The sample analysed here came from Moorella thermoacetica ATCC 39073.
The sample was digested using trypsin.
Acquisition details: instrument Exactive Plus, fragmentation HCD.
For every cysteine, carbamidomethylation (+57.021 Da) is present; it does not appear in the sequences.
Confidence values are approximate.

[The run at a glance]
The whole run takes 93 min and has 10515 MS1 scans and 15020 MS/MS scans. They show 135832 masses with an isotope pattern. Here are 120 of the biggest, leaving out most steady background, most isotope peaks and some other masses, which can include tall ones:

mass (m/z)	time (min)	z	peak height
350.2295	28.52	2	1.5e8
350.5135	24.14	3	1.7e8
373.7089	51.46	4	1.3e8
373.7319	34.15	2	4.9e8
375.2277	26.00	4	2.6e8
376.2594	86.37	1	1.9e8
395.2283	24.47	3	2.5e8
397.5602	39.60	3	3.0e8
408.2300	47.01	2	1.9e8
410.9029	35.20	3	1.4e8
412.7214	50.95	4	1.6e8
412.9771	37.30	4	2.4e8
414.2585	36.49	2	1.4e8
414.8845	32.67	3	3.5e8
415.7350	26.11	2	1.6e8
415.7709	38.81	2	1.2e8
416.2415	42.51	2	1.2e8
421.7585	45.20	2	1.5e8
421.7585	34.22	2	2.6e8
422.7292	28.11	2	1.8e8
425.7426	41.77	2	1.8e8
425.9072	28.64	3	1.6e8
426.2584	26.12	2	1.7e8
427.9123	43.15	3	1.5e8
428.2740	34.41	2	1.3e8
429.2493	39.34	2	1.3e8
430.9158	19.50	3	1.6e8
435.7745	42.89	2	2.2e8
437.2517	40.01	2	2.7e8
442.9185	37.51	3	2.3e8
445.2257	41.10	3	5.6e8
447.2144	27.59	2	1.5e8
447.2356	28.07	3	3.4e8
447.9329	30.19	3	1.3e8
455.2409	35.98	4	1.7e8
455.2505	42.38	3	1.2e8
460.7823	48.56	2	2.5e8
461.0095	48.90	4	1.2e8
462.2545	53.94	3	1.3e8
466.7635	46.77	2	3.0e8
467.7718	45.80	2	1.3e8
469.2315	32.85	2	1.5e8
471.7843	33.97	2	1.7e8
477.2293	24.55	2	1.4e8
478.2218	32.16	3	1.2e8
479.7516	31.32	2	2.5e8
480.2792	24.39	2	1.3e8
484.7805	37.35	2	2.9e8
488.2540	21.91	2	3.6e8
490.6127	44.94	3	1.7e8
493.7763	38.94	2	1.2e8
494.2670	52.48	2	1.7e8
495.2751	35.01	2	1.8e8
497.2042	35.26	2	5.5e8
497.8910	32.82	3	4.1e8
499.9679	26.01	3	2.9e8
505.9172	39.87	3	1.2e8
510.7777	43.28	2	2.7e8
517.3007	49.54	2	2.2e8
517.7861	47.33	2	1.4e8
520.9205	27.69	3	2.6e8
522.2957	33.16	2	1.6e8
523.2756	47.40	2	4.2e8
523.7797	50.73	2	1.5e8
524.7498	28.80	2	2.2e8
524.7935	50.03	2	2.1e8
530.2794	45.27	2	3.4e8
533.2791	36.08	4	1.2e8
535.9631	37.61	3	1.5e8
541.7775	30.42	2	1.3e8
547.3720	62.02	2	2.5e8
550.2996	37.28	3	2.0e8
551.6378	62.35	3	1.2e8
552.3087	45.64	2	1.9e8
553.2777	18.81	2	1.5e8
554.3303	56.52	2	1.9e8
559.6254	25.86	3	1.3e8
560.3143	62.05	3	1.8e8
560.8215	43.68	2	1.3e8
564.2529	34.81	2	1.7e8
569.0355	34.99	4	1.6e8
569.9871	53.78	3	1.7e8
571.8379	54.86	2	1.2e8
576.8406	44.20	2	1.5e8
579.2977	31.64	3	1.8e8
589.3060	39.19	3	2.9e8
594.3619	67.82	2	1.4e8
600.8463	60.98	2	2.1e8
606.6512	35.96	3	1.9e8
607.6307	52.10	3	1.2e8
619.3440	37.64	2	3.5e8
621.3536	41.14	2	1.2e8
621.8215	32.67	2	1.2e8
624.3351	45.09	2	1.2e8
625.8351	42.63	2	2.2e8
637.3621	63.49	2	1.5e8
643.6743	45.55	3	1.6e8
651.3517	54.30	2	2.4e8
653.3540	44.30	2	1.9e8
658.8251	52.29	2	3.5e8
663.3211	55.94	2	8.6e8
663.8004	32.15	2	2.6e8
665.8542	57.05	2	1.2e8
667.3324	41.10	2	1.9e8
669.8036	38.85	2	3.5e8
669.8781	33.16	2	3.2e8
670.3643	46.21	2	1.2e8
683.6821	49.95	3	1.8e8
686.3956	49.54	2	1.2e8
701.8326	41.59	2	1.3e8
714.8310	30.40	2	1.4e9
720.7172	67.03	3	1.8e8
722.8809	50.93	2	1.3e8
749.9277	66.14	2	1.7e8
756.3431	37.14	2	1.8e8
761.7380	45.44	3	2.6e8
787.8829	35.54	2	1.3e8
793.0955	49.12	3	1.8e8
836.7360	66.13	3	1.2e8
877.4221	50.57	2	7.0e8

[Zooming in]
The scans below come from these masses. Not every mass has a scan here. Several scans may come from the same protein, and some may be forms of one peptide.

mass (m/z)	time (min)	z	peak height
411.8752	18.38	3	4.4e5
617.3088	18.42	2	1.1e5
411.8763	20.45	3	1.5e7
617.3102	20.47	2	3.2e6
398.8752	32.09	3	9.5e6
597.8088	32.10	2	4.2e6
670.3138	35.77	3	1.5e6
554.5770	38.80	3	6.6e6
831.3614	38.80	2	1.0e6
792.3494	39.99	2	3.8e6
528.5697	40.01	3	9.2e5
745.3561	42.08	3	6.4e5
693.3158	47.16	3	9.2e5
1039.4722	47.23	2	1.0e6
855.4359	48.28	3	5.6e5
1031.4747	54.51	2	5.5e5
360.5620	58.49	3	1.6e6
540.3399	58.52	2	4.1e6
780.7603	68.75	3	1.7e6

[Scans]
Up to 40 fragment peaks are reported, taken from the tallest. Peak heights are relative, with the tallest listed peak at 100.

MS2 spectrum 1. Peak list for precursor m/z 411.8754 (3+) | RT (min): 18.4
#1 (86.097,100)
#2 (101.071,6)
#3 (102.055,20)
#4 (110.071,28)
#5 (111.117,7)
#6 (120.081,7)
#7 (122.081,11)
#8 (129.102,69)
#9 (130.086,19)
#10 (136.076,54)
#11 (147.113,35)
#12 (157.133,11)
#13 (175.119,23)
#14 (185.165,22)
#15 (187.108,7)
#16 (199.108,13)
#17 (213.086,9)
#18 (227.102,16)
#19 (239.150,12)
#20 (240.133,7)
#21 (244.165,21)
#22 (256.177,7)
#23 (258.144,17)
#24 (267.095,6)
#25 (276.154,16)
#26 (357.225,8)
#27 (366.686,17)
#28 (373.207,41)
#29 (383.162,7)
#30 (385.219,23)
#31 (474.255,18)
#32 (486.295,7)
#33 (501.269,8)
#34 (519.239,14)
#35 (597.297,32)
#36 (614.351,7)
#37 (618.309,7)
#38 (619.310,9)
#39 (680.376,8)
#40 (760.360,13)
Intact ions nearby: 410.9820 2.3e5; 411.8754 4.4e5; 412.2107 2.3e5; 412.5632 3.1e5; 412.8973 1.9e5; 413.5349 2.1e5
Peptide: VREPDYTPEK
Reliability: 0.99
Protein: Histone deacetylase superfamily (Moth_0989, Q2RJT5)
Identified fragments: imm. E (102.055) | b2-17(2+) (120.081) | y1-18 (129.102) | y1-17 (130.086) | imm. Y (136.076) | y1 (147.113) | y3(2+) (187.108) | int TP (199.108) | int PD (213.086) | int EP (227.102) | b2-17 (239.150) | b2 (256.177) | y2-18 (258.144) | y2 (276.154) | a3 (357.225) | y3 (373.207) | b3 (385.219) | y4 (474.255) | b5 (597.297) | y5-18 (619.310) | b6 (760.360)
Probable co-eluting peptide: KAATELVNEEK/3 at m/z 411.22, with b5 (501.269) | y4 (519.239) | b6 (614.351) | y5 (618.309)

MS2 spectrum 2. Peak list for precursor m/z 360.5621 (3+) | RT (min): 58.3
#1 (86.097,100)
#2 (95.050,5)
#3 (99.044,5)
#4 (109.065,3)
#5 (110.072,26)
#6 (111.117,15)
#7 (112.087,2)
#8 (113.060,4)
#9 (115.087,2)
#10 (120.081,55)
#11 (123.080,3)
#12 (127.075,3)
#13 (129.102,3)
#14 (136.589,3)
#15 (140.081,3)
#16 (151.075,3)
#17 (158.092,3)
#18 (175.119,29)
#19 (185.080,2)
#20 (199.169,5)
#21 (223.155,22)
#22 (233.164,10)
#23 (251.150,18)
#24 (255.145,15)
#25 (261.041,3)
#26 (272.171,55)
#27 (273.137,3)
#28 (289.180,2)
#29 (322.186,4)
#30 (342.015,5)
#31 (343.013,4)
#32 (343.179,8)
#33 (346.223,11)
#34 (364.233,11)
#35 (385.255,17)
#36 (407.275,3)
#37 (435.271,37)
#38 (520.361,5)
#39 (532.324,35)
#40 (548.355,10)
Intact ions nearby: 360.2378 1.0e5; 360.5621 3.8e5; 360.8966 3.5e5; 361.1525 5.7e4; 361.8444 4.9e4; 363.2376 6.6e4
Peptide: HILAIFIPR
Reliability: 0.99
Protein: Histone deacetylase superfamily (Moth_0989, Q2RJT5)
Identified fragments: imm. L/I (86.097) | imm. H (110.072) | imm. R-17 (112.087) | imm. F (120.081) | y2(2+) (136.589) | y1-17 (158.092) | y1 (175.119) | a2 (223.155) | b2 (251.150) | y2-17 (255.145) | y2 (272.171) | b3-18 (346.223) | b3 (364.233) | y3 (385.255) | a4 (407.275) | b4 (435.271) | a5 (520.361) | y4 (532.324) | b5 (548.355)

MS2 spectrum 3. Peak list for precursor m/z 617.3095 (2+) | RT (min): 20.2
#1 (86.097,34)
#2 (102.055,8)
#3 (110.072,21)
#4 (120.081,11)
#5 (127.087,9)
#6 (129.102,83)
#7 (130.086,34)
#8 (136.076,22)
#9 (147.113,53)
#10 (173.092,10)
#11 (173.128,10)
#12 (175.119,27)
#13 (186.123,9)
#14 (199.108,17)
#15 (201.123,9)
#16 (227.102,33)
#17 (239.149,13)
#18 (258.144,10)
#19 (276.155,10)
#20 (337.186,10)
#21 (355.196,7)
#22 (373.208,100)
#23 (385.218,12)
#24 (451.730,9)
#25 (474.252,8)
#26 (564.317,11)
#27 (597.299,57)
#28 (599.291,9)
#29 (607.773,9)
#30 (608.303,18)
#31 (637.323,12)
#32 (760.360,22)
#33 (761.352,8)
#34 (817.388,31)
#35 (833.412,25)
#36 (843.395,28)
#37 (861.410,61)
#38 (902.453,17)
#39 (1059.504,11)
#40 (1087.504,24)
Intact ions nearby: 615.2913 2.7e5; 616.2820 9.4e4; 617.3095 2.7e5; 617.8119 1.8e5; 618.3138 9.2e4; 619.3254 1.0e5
Same neutral mass as scan 1, in a different charge state, but 2 min later. Recurring here: scan 1's b3, b5, b6, y1, y2, y3 and y4.
Peptide: VREPDYTPEK
Reliability: 0.99
Protein: Histone deacetylase superfamily (Moth_0989, Q2RJT5)
Identified fragments: imm. E (102.055) | y1-18 (129.102) | y1-17 (130.086) | imm. Y (136.076) | y1 (147.113) | int TP (199.108) | int EP (227.102) | b2-17 (239.149) | y2-18 (258.144) | y2 (276.155) | y3-18 (355.196) | y3 (373.208) | b3 (385.218) | y4 (474.252) | b5 (597.299) | prec-18(2+) (608.303) | y5 (637.323) | b6 (760.360) | a7 (833.412) | b7-18 (843.395) | b7 (861.410) | a9 (1059.504) | b9 (1087.504)

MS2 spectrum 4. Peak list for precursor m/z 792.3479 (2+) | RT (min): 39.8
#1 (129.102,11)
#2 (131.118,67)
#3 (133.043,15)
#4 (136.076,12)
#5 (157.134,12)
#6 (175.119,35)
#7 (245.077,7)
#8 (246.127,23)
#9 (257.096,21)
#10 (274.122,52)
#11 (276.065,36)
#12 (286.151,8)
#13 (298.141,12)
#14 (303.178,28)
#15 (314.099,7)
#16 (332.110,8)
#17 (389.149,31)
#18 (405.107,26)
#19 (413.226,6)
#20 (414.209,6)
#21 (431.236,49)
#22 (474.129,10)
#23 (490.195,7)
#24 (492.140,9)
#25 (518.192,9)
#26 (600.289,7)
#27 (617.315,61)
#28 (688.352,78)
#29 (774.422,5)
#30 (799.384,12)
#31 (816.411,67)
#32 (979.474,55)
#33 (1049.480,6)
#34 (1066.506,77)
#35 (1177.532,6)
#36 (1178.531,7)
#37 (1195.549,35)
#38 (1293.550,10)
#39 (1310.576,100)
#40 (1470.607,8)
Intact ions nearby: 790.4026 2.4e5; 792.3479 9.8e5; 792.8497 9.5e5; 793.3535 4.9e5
Peptide: LCDESYQAWQQR
Reliability: 0.99
Protein: Histone deacetylase superfamily (Moth_0989, Q2RJT5)
Identified fragments: imm. C(cam) (133.043) | imm. Y (136.076) | y1 (175.119) | int DE (245.077) | a2 (246.127) | b2 (274.122) | int CD (276.065) | y2-17 (286.151) | y2 (303.178) | int DES-18 (314.099) | int DES (332.110) | b3 (389.149) | int CDE (405.107) | y3-18 (413.226) | y3-17 (414.209) | y3 (431.236) | a4 (490.195) | int CDES (492.140) | b4 (518.192) | y4-17 (600.289) | y4 (617.315) | y5 (688.352) | y6-17 (799.384) | y6 (816.411) | y7 (979.474) | y8-17 (1049.480) | y8 (1066.506) | y9-18 (1177.532) | y9-17 (1178.531) | y9 (1195.549) | y10-17 (1293.550) | y10 (1310.576) | y11 (1470.607)

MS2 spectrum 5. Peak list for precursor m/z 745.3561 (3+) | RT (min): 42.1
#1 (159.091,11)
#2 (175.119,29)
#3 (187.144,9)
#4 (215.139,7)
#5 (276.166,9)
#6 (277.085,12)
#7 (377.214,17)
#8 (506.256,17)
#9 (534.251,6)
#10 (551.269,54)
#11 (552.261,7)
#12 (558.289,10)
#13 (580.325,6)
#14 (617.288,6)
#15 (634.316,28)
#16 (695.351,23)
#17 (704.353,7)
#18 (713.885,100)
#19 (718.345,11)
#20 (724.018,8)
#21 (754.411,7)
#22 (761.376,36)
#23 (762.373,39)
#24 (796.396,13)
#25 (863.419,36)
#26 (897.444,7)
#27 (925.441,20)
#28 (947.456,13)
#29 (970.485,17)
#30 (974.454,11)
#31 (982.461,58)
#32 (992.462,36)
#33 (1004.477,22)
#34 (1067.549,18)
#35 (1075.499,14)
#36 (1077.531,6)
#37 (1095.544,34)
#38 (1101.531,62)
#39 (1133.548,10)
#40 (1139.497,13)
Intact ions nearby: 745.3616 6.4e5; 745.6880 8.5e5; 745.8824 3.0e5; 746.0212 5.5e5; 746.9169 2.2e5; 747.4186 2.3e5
Peptide: RIFYDTEGLM[Oxidation]ETQQETTR
Reliability: 0.90
Protein: Histone deacetylase superfamily (Moth_0989, Q2RJT5)
Identified fragments: y1 (175.119) | y2 (276.166) | int M[Oxidation]E (277.085) | y3 (377.214) | y4 (506.256) | b4 (580.325) | y5-17 (617.288) | y5 (634.316) | b5 (695.351) | prec-64(3+) (724.018) | y6 (762.373) | b6 (796.396) | y7 (863.419) | a7 (897.444) | b7 (925.441) | y8-18 (974.454) | b8 (982.461) | y8 (992.462) | a9 (1067.549) | y9-64 (1075.499) | b9-18 (1077.531) | b9 (1095.544) | y9 (1139.497)

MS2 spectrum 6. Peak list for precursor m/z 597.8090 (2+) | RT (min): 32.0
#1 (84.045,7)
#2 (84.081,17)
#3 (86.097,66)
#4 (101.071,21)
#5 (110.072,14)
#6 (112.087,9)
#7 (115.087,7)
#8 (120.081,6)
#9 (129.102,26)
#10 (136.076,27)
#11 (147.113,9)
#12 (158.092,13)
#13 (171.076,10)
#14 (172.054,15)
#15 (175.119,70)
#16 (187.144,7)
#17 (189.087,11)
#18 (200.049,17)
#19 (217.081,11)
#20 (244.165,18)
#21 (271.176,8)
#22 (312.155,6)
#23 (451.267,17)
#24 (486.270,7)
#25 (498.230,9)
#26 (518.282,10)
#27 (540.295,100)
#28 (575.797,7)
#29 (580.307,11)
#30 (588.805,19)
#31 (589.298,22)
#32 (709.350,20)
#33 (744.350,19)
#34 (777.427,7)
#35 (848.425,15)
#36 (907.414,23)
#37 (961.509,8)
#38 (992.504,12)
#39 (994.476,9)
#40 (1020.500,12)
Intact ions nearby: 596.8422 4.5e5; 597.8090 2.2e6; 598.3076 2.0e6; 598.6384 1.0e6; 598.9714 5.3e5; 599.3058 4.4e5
Peptide: DTLREEYIR
Reliability: 0.99
Protein: Histone deacetylase superfamily (Moth_0989, Q2RJT5)
Identified fragments: imm. E-18 (84.045) | imm. L/I (86.097) | imm. R-17 (112.087) | imm. Y (136.076) | y1-17 (158.092) | y1 (175.119) | a2 (189.087) | b2 (217.081) | y2-17 (271.176) | b3-18 (312.155) | y3 (451.267) | b4 (486.270) | y8(2+) (540.295) | y4 (580.307) | prec-18(2+) (588.805) | prec-17(2+) (589.298) | y5 (709.350) | b6 (744.350) | y6-17 (848.425) | b7 (907.414) | y7-17 (961.509) | a8 (992.504) | b8 (1020.500)

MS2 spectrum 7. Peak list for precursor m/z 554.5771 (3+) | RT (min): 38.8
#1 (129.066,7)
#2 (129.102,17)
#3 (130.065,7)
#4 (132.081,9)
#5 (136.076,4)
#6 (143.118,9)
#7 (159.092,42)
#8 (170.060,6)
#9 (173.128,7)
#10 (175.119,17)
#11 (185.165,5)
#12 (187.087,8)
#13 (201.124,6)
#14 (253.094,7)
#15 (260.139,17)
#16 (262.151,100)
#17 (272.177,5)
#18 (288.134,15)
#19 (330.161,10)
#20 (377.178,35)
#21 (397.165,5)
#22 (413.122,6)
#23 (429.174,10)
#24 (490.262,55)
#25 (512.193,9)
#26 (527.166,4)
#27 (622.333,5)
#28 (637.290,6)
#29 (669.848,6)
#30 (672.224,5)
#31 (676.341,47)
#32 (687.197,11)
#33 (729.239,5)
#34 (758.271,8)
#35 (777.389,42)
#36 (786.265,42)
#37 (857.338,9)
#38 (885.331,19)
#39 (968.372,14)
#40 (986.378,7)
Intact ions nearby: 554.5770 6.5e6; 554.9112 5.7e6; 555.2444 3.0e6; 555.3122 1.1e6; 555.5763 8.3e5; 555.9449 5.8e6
Peptide: VCHDCGGVTWIDSR
Reliability: 0.99
Protein: Histone deacetylase superfamily (Moth_0989, Q2RJT5)
Identified fragments: imm. W (159.092) | int VT-28 (173.128) | y1 (175.119) | int VT (201.124) | int HD (253.094) | int TW-28 (260.139) | y2 (262.151) | int TW (288.134) | y5-17(2+) (330.161) | y3 (377.178) | b3 (397.165) | int CHD (413.122) | y4 (490.262) | b4 (512.193) | b5 (672.224) | y5 (676.341) | b6 (729.239) | a7 (758.271) | y6 (777.389) | b7 (786.265) | a8 (857.338) | b8 (885.331) | b9-18 (968.372) | b9 (986.378)

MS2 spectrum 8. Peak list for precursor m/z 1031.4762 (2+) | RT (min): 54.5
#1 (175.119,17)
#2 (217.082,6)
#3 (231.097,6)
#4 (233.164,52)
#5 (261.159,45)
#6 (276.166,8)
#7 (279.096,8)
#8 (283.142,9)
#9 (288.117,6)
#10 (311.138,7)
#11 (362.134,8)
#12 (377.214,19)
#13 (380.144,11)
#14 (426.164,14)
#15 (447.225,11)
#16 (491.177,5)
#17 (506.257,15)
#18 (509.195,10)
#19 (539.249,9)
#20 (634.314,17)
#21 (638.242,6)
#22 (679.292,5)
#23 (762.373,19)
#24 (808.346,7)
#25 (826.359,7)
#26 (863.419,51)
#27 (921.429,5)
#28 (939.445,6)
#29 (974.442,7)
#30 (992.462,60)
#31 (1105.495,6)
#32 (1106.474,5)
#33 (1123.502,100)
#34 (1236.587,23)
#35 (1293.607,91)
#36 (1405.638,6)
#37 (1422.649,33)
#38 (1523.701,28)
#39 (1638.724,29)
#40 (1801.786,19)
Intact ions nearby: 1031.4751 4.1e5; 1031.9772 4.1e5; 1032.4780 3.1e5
Relative to scan 5, the neutral mass is about 172.11 Da lighter. Recurring here: that scan's y1, y2, y3, y4, y5, y6, y7 and y8.
Peptide: IFYDTEGLMETQQETTR
Reliability: 0.99
Protein: Histone deacetylase superfamily (Moth_0989, Q2RJT5)
Identified fragments: y1 (175.119) | int DT (217.082) | int TE (231.097) | a2 (233.164) | b2 (261.159) | y2 (276.166) | int YD (279.096) | int FY-28 (283.142) | int TEG (288.117) | int FY (311.138) | int MET (362.134) | y3 (377.214) | int YDT (380.144) | int FYD (426.164) | y4 (506.257) | b4 (539.249) | y5 (634.314) | y6 (762.373) | b7-18 (808.346) | b7 (826.359) | y7 (863.419) | b8-18 (921.429) | b8 (939.445) | y8-18 (974.442) | y8 (992.462) | y9-18 (1105.495) | y9-17 (1106.474) | y9 (1123.502) | y10 (1236.587) | y11 (1293.607) | y12 (1422.649) | y13 (1523.701) | y14 (1638.724) | y15 (1801.786)

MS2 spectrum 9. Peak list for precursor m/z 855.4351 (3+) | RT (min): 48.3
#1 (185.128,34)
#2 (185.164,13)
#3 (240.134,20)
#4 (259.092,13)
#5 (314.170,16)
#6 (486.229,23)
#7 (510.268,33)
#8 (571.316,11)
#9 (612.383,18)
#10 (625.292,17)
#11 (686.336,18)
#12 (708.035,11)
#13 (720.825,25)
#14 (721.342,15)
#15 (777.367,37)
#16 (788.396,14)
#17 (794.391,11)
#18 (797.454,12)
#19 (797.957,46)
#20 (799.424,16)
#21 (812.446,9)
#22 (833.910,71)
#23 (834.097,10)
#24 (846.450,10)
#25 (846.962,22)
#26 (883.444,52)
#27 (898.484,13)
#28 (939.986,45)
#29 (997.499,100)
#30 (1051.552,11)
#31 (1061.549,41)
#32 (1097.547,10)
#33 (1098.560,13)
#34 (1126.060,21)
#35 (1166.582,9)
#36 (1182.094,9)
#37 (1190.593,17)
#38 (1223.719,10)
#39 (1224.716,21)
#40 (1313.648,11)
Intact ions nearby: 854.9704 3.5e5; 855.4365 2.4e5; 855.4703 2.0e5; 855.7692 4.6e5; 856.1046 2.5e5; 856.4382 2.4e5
Peptide: ALEEKDLVLINAGSSAGRDDYTAR
Reliability: 0.90
Protein: Molybdopterin molybdenumtransferase (Moth_2136, Q2RGL1)
Identified fragments: b2 (185.128) | int EE (259.092) | b3 (314.170) | y4 (510.268) | y5 (625.292) | b6 (686.336) | y14(2+) (720.825) | y15(2+) (777.367) | b7 (799.424) | y16(2+) (833.910) | y17(2+) (883.444) | b8 (898.484) | y18(2+) (939.986) | y19(2+) (997.499) | y20(2+) (1061.549) | y21(2+) (1126.060) | y22(2+) (1190.593)
Probable co-eluting peptide: LGVKFDHELTPDALR/2 at m/z 855.96, with y5 (571.316) | y9 (1051.552) | y10 (1166.582) | y11 (1313.648)

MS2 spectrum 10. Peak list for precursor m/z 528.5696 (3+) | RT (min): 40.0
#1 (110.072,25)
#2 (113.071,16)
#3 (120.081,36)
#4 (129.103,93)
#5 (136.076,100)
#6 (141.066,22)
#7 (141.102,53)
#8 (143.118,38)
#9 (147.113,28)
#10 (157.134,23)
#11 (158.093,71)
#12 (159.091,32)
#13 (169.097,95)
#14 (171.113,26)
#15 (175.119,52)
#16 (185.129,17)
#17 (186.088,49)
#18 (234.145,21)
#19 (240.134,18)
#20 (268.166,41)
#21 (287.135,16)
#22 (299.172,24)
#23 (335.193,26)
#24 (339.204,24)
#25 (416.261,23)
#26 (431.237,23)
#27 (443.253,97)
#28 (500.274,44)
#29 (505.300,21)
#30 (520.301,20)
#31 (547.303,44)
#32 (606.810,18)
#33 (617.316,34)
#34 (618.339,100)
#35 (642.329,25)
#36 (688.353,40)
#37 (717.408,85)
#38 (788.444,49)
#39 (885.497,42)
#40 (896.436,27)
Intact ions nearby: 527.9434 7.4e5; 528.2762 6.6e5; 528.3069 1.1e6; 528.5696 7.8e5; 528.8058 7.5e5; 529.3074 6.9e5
Same neutral mass as scan 4, in a different charge state and at about the same time. The peaks in common include that scan's y1, y3, y4 and y5.
Peptide: LCDESYQAWQQR
Reliability: 0.90
Protein: Histone deacetylase superfamily (Moth_0989, Q2RJT5)
Identified fragments: imm. Y (136.076) | y1-17 (158.093) | imm. W (159.091) | y1 (175.119) | y3 (431.237) | y4 (617.316) | y5 (688.353)
Probable co-eluting peptide: VAPAVAMAVAR/2 at m/z 528.30, with b2 (171.113) | b3 (268.166) | b4 (339.204) | y4 (416.261) | y5 (547.303) | y6 (618.339) | y7 (717.408) | y8 (788.444) | y9 (885.497)

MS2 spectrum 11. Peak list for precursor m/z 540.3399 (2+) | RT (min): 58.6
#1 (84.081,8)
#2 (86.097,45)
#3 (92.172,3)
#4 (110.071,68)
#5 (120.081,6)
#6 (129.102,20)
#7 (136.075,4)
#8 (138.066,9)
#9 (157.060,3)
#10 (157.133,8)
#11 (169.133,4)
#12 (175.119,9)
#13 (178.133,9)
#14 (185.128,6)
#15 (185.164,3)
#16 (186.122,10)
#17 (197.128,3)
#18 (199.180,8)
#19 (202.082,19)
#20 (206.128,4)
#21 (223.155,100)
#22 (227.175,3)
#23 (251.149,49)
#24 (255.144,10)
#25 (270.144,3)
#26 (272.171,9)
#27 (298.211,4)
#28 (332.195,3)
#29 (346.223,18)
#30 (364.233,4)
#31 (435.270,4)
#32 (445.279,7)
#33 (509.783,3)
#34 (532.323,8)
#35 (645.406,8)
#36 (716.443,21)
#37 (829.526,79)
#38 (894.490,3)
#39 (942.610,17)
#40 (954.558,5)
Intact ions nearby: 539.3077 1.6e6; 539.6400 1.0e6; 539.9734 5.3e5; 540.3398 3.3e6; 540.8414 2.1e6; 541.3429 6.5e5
The same neutral mass as scan 2, at another charge and at about the same time. Shared peaks include that scan's b2, b3, b4, y1, y2 and y4.
Peptide: HILAIFIPR
Reliability: 0.99
Protein: Histone deacetylase superfamily (Moth_0989, Q2RJT5)
Identified fragments: imm. L/I (86.097) | imm. H (110.071) | imm. F (120.081) | int LA-28 (157.133) | y1 (175.119) | int LA (185.128) | int IL-28 (199.180) | a2 (223.155) | int IL (227.175) | b2 (251.149) | y2-17 (255.144) | y2 (272.171) | int ILA (298.211) | int AIF (332.195) | b3-18 (346.223) | b3 (364.233) | b4 (435.270) | int LAIF (445.279) | y4 (532.323) | y5 (645.406) | y6 (716.443) | y7 (829.526) | y8 (942.610)

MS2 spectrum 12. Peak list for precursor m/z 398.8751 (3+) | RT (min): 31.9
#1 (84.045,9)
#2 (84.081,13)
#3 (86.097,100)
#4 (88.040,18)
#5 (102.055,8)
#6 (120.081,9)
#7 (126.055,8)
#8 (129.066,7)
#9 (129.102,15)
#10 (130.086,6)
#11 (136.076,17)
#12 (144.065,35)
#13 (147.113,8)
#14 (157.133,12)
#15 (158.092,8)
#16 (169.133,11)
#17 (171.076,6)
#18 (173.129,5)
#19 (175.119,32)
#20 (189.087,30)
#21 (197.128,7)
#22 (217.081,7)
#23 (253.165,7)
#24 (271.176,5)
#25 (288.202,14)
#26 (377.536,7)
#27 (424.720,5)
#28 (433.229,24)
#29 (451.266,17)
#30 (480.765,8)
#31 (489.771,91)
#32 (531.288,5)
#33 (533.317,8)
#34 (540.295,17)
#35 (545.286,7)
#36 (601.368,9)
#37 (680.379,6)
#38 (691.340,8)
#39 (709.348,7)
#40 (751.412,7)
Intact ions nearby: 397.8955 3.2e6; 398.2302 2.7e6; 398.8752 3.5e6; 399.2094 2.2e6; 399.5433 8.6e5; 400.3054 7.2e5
The same neutral mass as scan 6, at another charge and at about the same time. Shared peaks include scan 6's b2, y1, y3, y5 and y8(2+).
Peptide: DTLREEYIR
Reliability: 0.99
Protein: Histone deacetylase superfamily (Moth_0989, Q2RJT5)
Identified fragments: imm. E-18 (84.045) | imm. L/I (86.097) | a1 (88.040) | imm. E (102.055) | imm. Y (136.076) | y1-17 (158.092) | y1 (175.119) | a2 (189.087) | b2 (217.081) | y2-17 (271.176) | y2 (288.202) | y6-17(2+) (424.720) | y6(2+) (433.229) | y3 (451.266) | y7-18(2+) (480.765) | y7(2+) (489.771) | y8-18(2+) (531.288) | y8(2+) (540.295) | y5-18 (691.340) | y5 (709.348)

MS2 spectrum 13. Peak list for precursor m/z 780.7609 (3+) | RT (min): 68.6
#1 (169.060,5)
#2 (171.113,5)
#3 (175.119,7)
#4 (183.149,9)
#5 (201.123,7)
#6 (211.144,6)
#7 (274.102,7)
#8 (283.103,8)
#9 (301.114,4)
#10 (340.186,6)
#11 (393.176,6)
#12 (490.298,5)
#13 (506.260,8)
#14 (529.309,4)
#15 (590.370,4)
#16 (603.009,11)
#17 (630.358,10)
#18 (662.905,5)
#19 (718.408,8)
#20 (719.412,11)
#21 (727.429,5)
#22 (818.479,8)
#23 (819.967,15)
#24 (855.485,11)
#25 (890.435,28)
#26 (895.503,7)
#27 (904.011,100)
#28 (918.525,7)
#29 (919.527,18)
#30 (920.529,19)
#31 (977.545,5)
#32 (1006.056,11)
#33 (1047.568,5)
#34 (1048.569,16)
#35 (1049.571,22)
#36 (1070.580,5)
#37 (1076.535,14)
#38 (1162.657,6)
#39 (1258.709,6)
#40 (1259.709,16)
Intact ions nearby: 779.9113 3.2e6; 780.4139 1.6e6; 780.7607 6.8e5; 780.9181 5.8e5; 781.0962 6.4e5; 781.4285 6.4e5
Peptide: LSEGFPAGQEVTVNLLRPLSGR
Reliability: 0.90
Protein: Molybdopterin molybdenumtransferase (Moth_2136, Q2RGL1)
Identified fragments: y1 (175.119) | b2 (201.123) | int SEG (274.102) | y5 (529.309) | y12(2+) (662.905) | y13(2+) (727.429) | y15(2+) (819.967) | y16(2+) (855.485) | y17-17(2+) (895.503) | y17(2+) (904.011) | y18(2+) (977.545) | y19(2+) (1006.056) | y20(2+) (1070.580)
Probable co-eluting peptide: EGNPLETVEVTLTR/2 at m/z 779.41, with b3 (301.114) | y4 (490.298) | y6 (718.408) | y8 (918.525) | y9 (1047.568)

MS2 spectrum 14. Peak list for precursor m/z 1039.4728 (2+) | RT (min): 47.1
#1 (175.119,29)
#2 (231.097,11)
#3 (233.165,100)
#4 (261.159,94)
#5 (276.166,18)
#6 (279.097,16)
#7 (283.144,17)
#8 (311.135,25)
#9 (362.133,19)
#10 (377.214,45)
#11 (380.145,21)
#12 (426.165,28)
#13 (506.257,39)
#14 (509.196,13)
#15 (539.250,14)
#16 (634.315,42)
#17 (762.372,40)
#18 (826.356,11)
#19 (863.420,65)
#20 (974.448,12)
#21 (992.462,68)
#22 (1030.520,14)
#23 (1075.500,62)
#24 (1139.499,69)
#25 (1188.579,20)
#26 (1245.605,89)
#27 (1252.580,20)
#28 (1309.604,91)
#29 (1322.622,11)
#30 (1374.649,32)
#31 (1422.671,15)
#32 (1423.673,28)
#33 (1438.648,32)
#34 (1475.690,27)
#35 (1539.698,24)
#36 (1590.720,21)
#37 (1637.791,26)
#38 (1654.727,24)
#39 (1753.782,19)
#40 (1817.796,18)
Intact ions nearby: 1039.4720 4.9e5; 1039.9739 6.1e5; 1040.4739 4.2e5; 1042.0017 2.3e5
Compared with scan 8, the neutral mass is about 15.99 Da heavier. Recurring here: that scan's y1, y2, y3, y4, y5, y6, y7 and y8. Shifted by that mass: that scan's y9 to 1139.499, y10 to 1252.580, y11 to 1309.604, y12 to 1438.648, y13 to 1539.698.
Peptide: IFYDTEGLM[Oxidation]ETQQETTR
Reliability: 0.99
Protein: Histone deacetylase superfamily (Moth_0989, Q2RJT5)
Identified fragments: y1 (175.119) | int TE (231.097) | a2 (233.165) | b2 (261.159) | y2 (276.166) | int YD (279.097) | int YDT-18 (362.133) | y3 (377.214) | int YDT (380.145) | int FYD (426.165) | y4 (506.257) | b4 (539.250) | y5 (634.315) | y6 (762.372) | b7 (826.356) | y7 (863.420) | y8-18 (974.448) | y8 (992.462) | y9-64 (1075.500) | y9 (1139.499) | y10-64 (1188.579) | y11-64 (1245.605) | y10 (1252.580) | y11 (1309.604) | y12-64 (1374.649) | y12 (1438.648) | y13-64 (1475.690) | y13 (1539.698) | y14-64 (1590.720) | y14 (1654.727) | y15-64 (1753.782) | y15 (1817.796)

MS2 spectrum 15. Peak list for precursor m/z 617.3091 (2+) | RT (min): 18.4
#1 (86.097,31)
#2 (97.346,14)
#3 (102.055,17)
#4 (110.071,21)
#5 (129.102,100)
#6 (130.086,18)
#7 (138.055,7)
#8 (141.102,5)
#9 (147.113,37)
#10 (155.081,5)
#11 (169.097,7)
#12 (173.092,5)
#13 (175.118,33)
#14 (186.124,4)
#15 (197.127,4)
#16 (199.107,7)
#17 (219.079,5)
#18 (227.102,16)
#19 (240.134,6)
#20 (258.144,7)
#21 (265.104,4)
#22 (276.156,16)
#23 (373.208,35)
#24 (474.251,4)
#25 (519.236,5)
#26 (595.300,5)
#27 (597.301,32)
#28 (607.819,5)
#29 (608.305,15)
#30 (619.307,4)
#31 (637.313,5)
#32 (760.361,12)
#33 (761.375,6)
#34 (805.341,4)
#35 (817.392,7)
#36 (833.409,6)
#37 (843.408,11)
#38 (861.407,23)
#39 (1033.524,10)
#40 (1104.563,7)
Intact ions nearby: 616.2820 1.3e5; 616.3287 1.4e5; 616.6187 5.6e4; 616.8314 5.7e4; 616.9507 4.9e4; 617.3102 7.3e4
The same neutral mass as scan 1, at another charge and at about the same time. The peaks in common include scan 1's b5, b6, y1, y2, y3 and y4.
Peptide: VREPDYTPEK
Reliability: 0.99
Protein: Histone deacetylase superfamily (Moth_0989, Q2RJT5)
Identified fragments: imm. E (102.055) | y1-18 (129.102) | y1-17 (130.086) | y1 (147.113) | y2-18 (258.144) | y2 (276.156) | y3 (373.208) | y4 (474.251) | b5 (597.301) | prec-18(2+) (608.305) | y5-18 (619.307) | y5 (637.313) | b6 (760.361) | a7 (833.409) | b7-18 (843.408) | b7 (861.407)

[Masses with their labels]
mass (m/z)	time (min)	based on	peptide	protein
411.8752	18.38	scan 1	VREPDYTPEK	Histone deacetylase superfamily (Q2RJT5)
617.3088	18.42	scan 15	VREPDYTPEK	Histone deacetylase superfamily (Q2RJT5)
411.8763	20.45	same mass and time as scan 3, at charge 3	VREPDYTPEK	Histone deacetylase superfamily (Q2RJT5)
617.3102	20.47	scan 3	VREPDYTPEK	Histone deacetylase superfamily (Q2RJT5)
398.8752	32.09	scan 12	DTLREEYIR	Histone deacetylase superfamily (Q2RJT5)
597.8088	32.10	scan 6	DTLREEYIR	Histone deacetylase superfamily (Q2RJT5)
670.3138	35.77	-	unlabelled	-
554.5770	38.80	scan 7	VCHDCGGVTWIDSR	Histone deacetylase superfamily (Q2RJT5)
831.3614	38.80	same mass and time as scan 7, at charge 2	VCHDCGGVTWIDSR	Histone deacetylase superfamily (Q2RJT5)
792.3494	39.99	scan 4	LCDESYQAWQQR	Histone deacetylase superfamily (Q2RJT5)
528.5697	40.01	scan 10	LCDESYQAWQQR	Histone deacetylase superfamily (Q2RJT5)
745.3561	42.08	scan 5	RIFYDTEGLM[Oxidation]ETQQETTR	Histone deacetylase superfamily (Q2RJT5)
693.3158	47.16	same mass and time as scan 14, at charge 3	IFYDTEGLM[Oxidation]ETQQETTR	Histone deacetylase superfamily (Q2RJT5)
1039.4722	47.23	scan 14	IFYDTEGLM[Oxidation]ETQQETTR	Histone deacetylase superfamily (Q2RJT5)
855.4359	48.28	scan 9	ALEEKDLVLINAGSSAGRDDYTAR	Molybdopterin molybdenumtransferase (Q2RGL1)
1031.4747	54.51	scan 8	IFYDTEGLMETQQETTR	Histone deacetylase superfamily (Q2RJT5)
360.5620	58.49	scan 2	HILAIFIPR	Histone deacetylase superfamily (Q2RJT5)
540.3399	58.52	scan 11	HILAIFIPR	Histone deacetylase superfamily (Q2RJT5)
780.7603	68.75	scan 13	LSEGFPAGQEVTVNLLRPLSGR	Molybdopterin molybdenumtransferase (Q2RGL1)

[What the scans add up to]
- Scans 1, 2, 3, 4, 5, 6, 7, 8, 10, 11, 12, 14 and 15: 7 peptides of Histone deacetylase superfamily (Moth_0989, Q2RJT5). These scans cover residues 300-309, 323-343, 353-384 and 390-398 of its 437 residues.
- Scans 9 and 13: 2 peptides of Molybdopterin molybdenumtransferase (Moth_2136, Q2RGL1). These scans cover residues 240-263 and 386-407 of its 407 residues.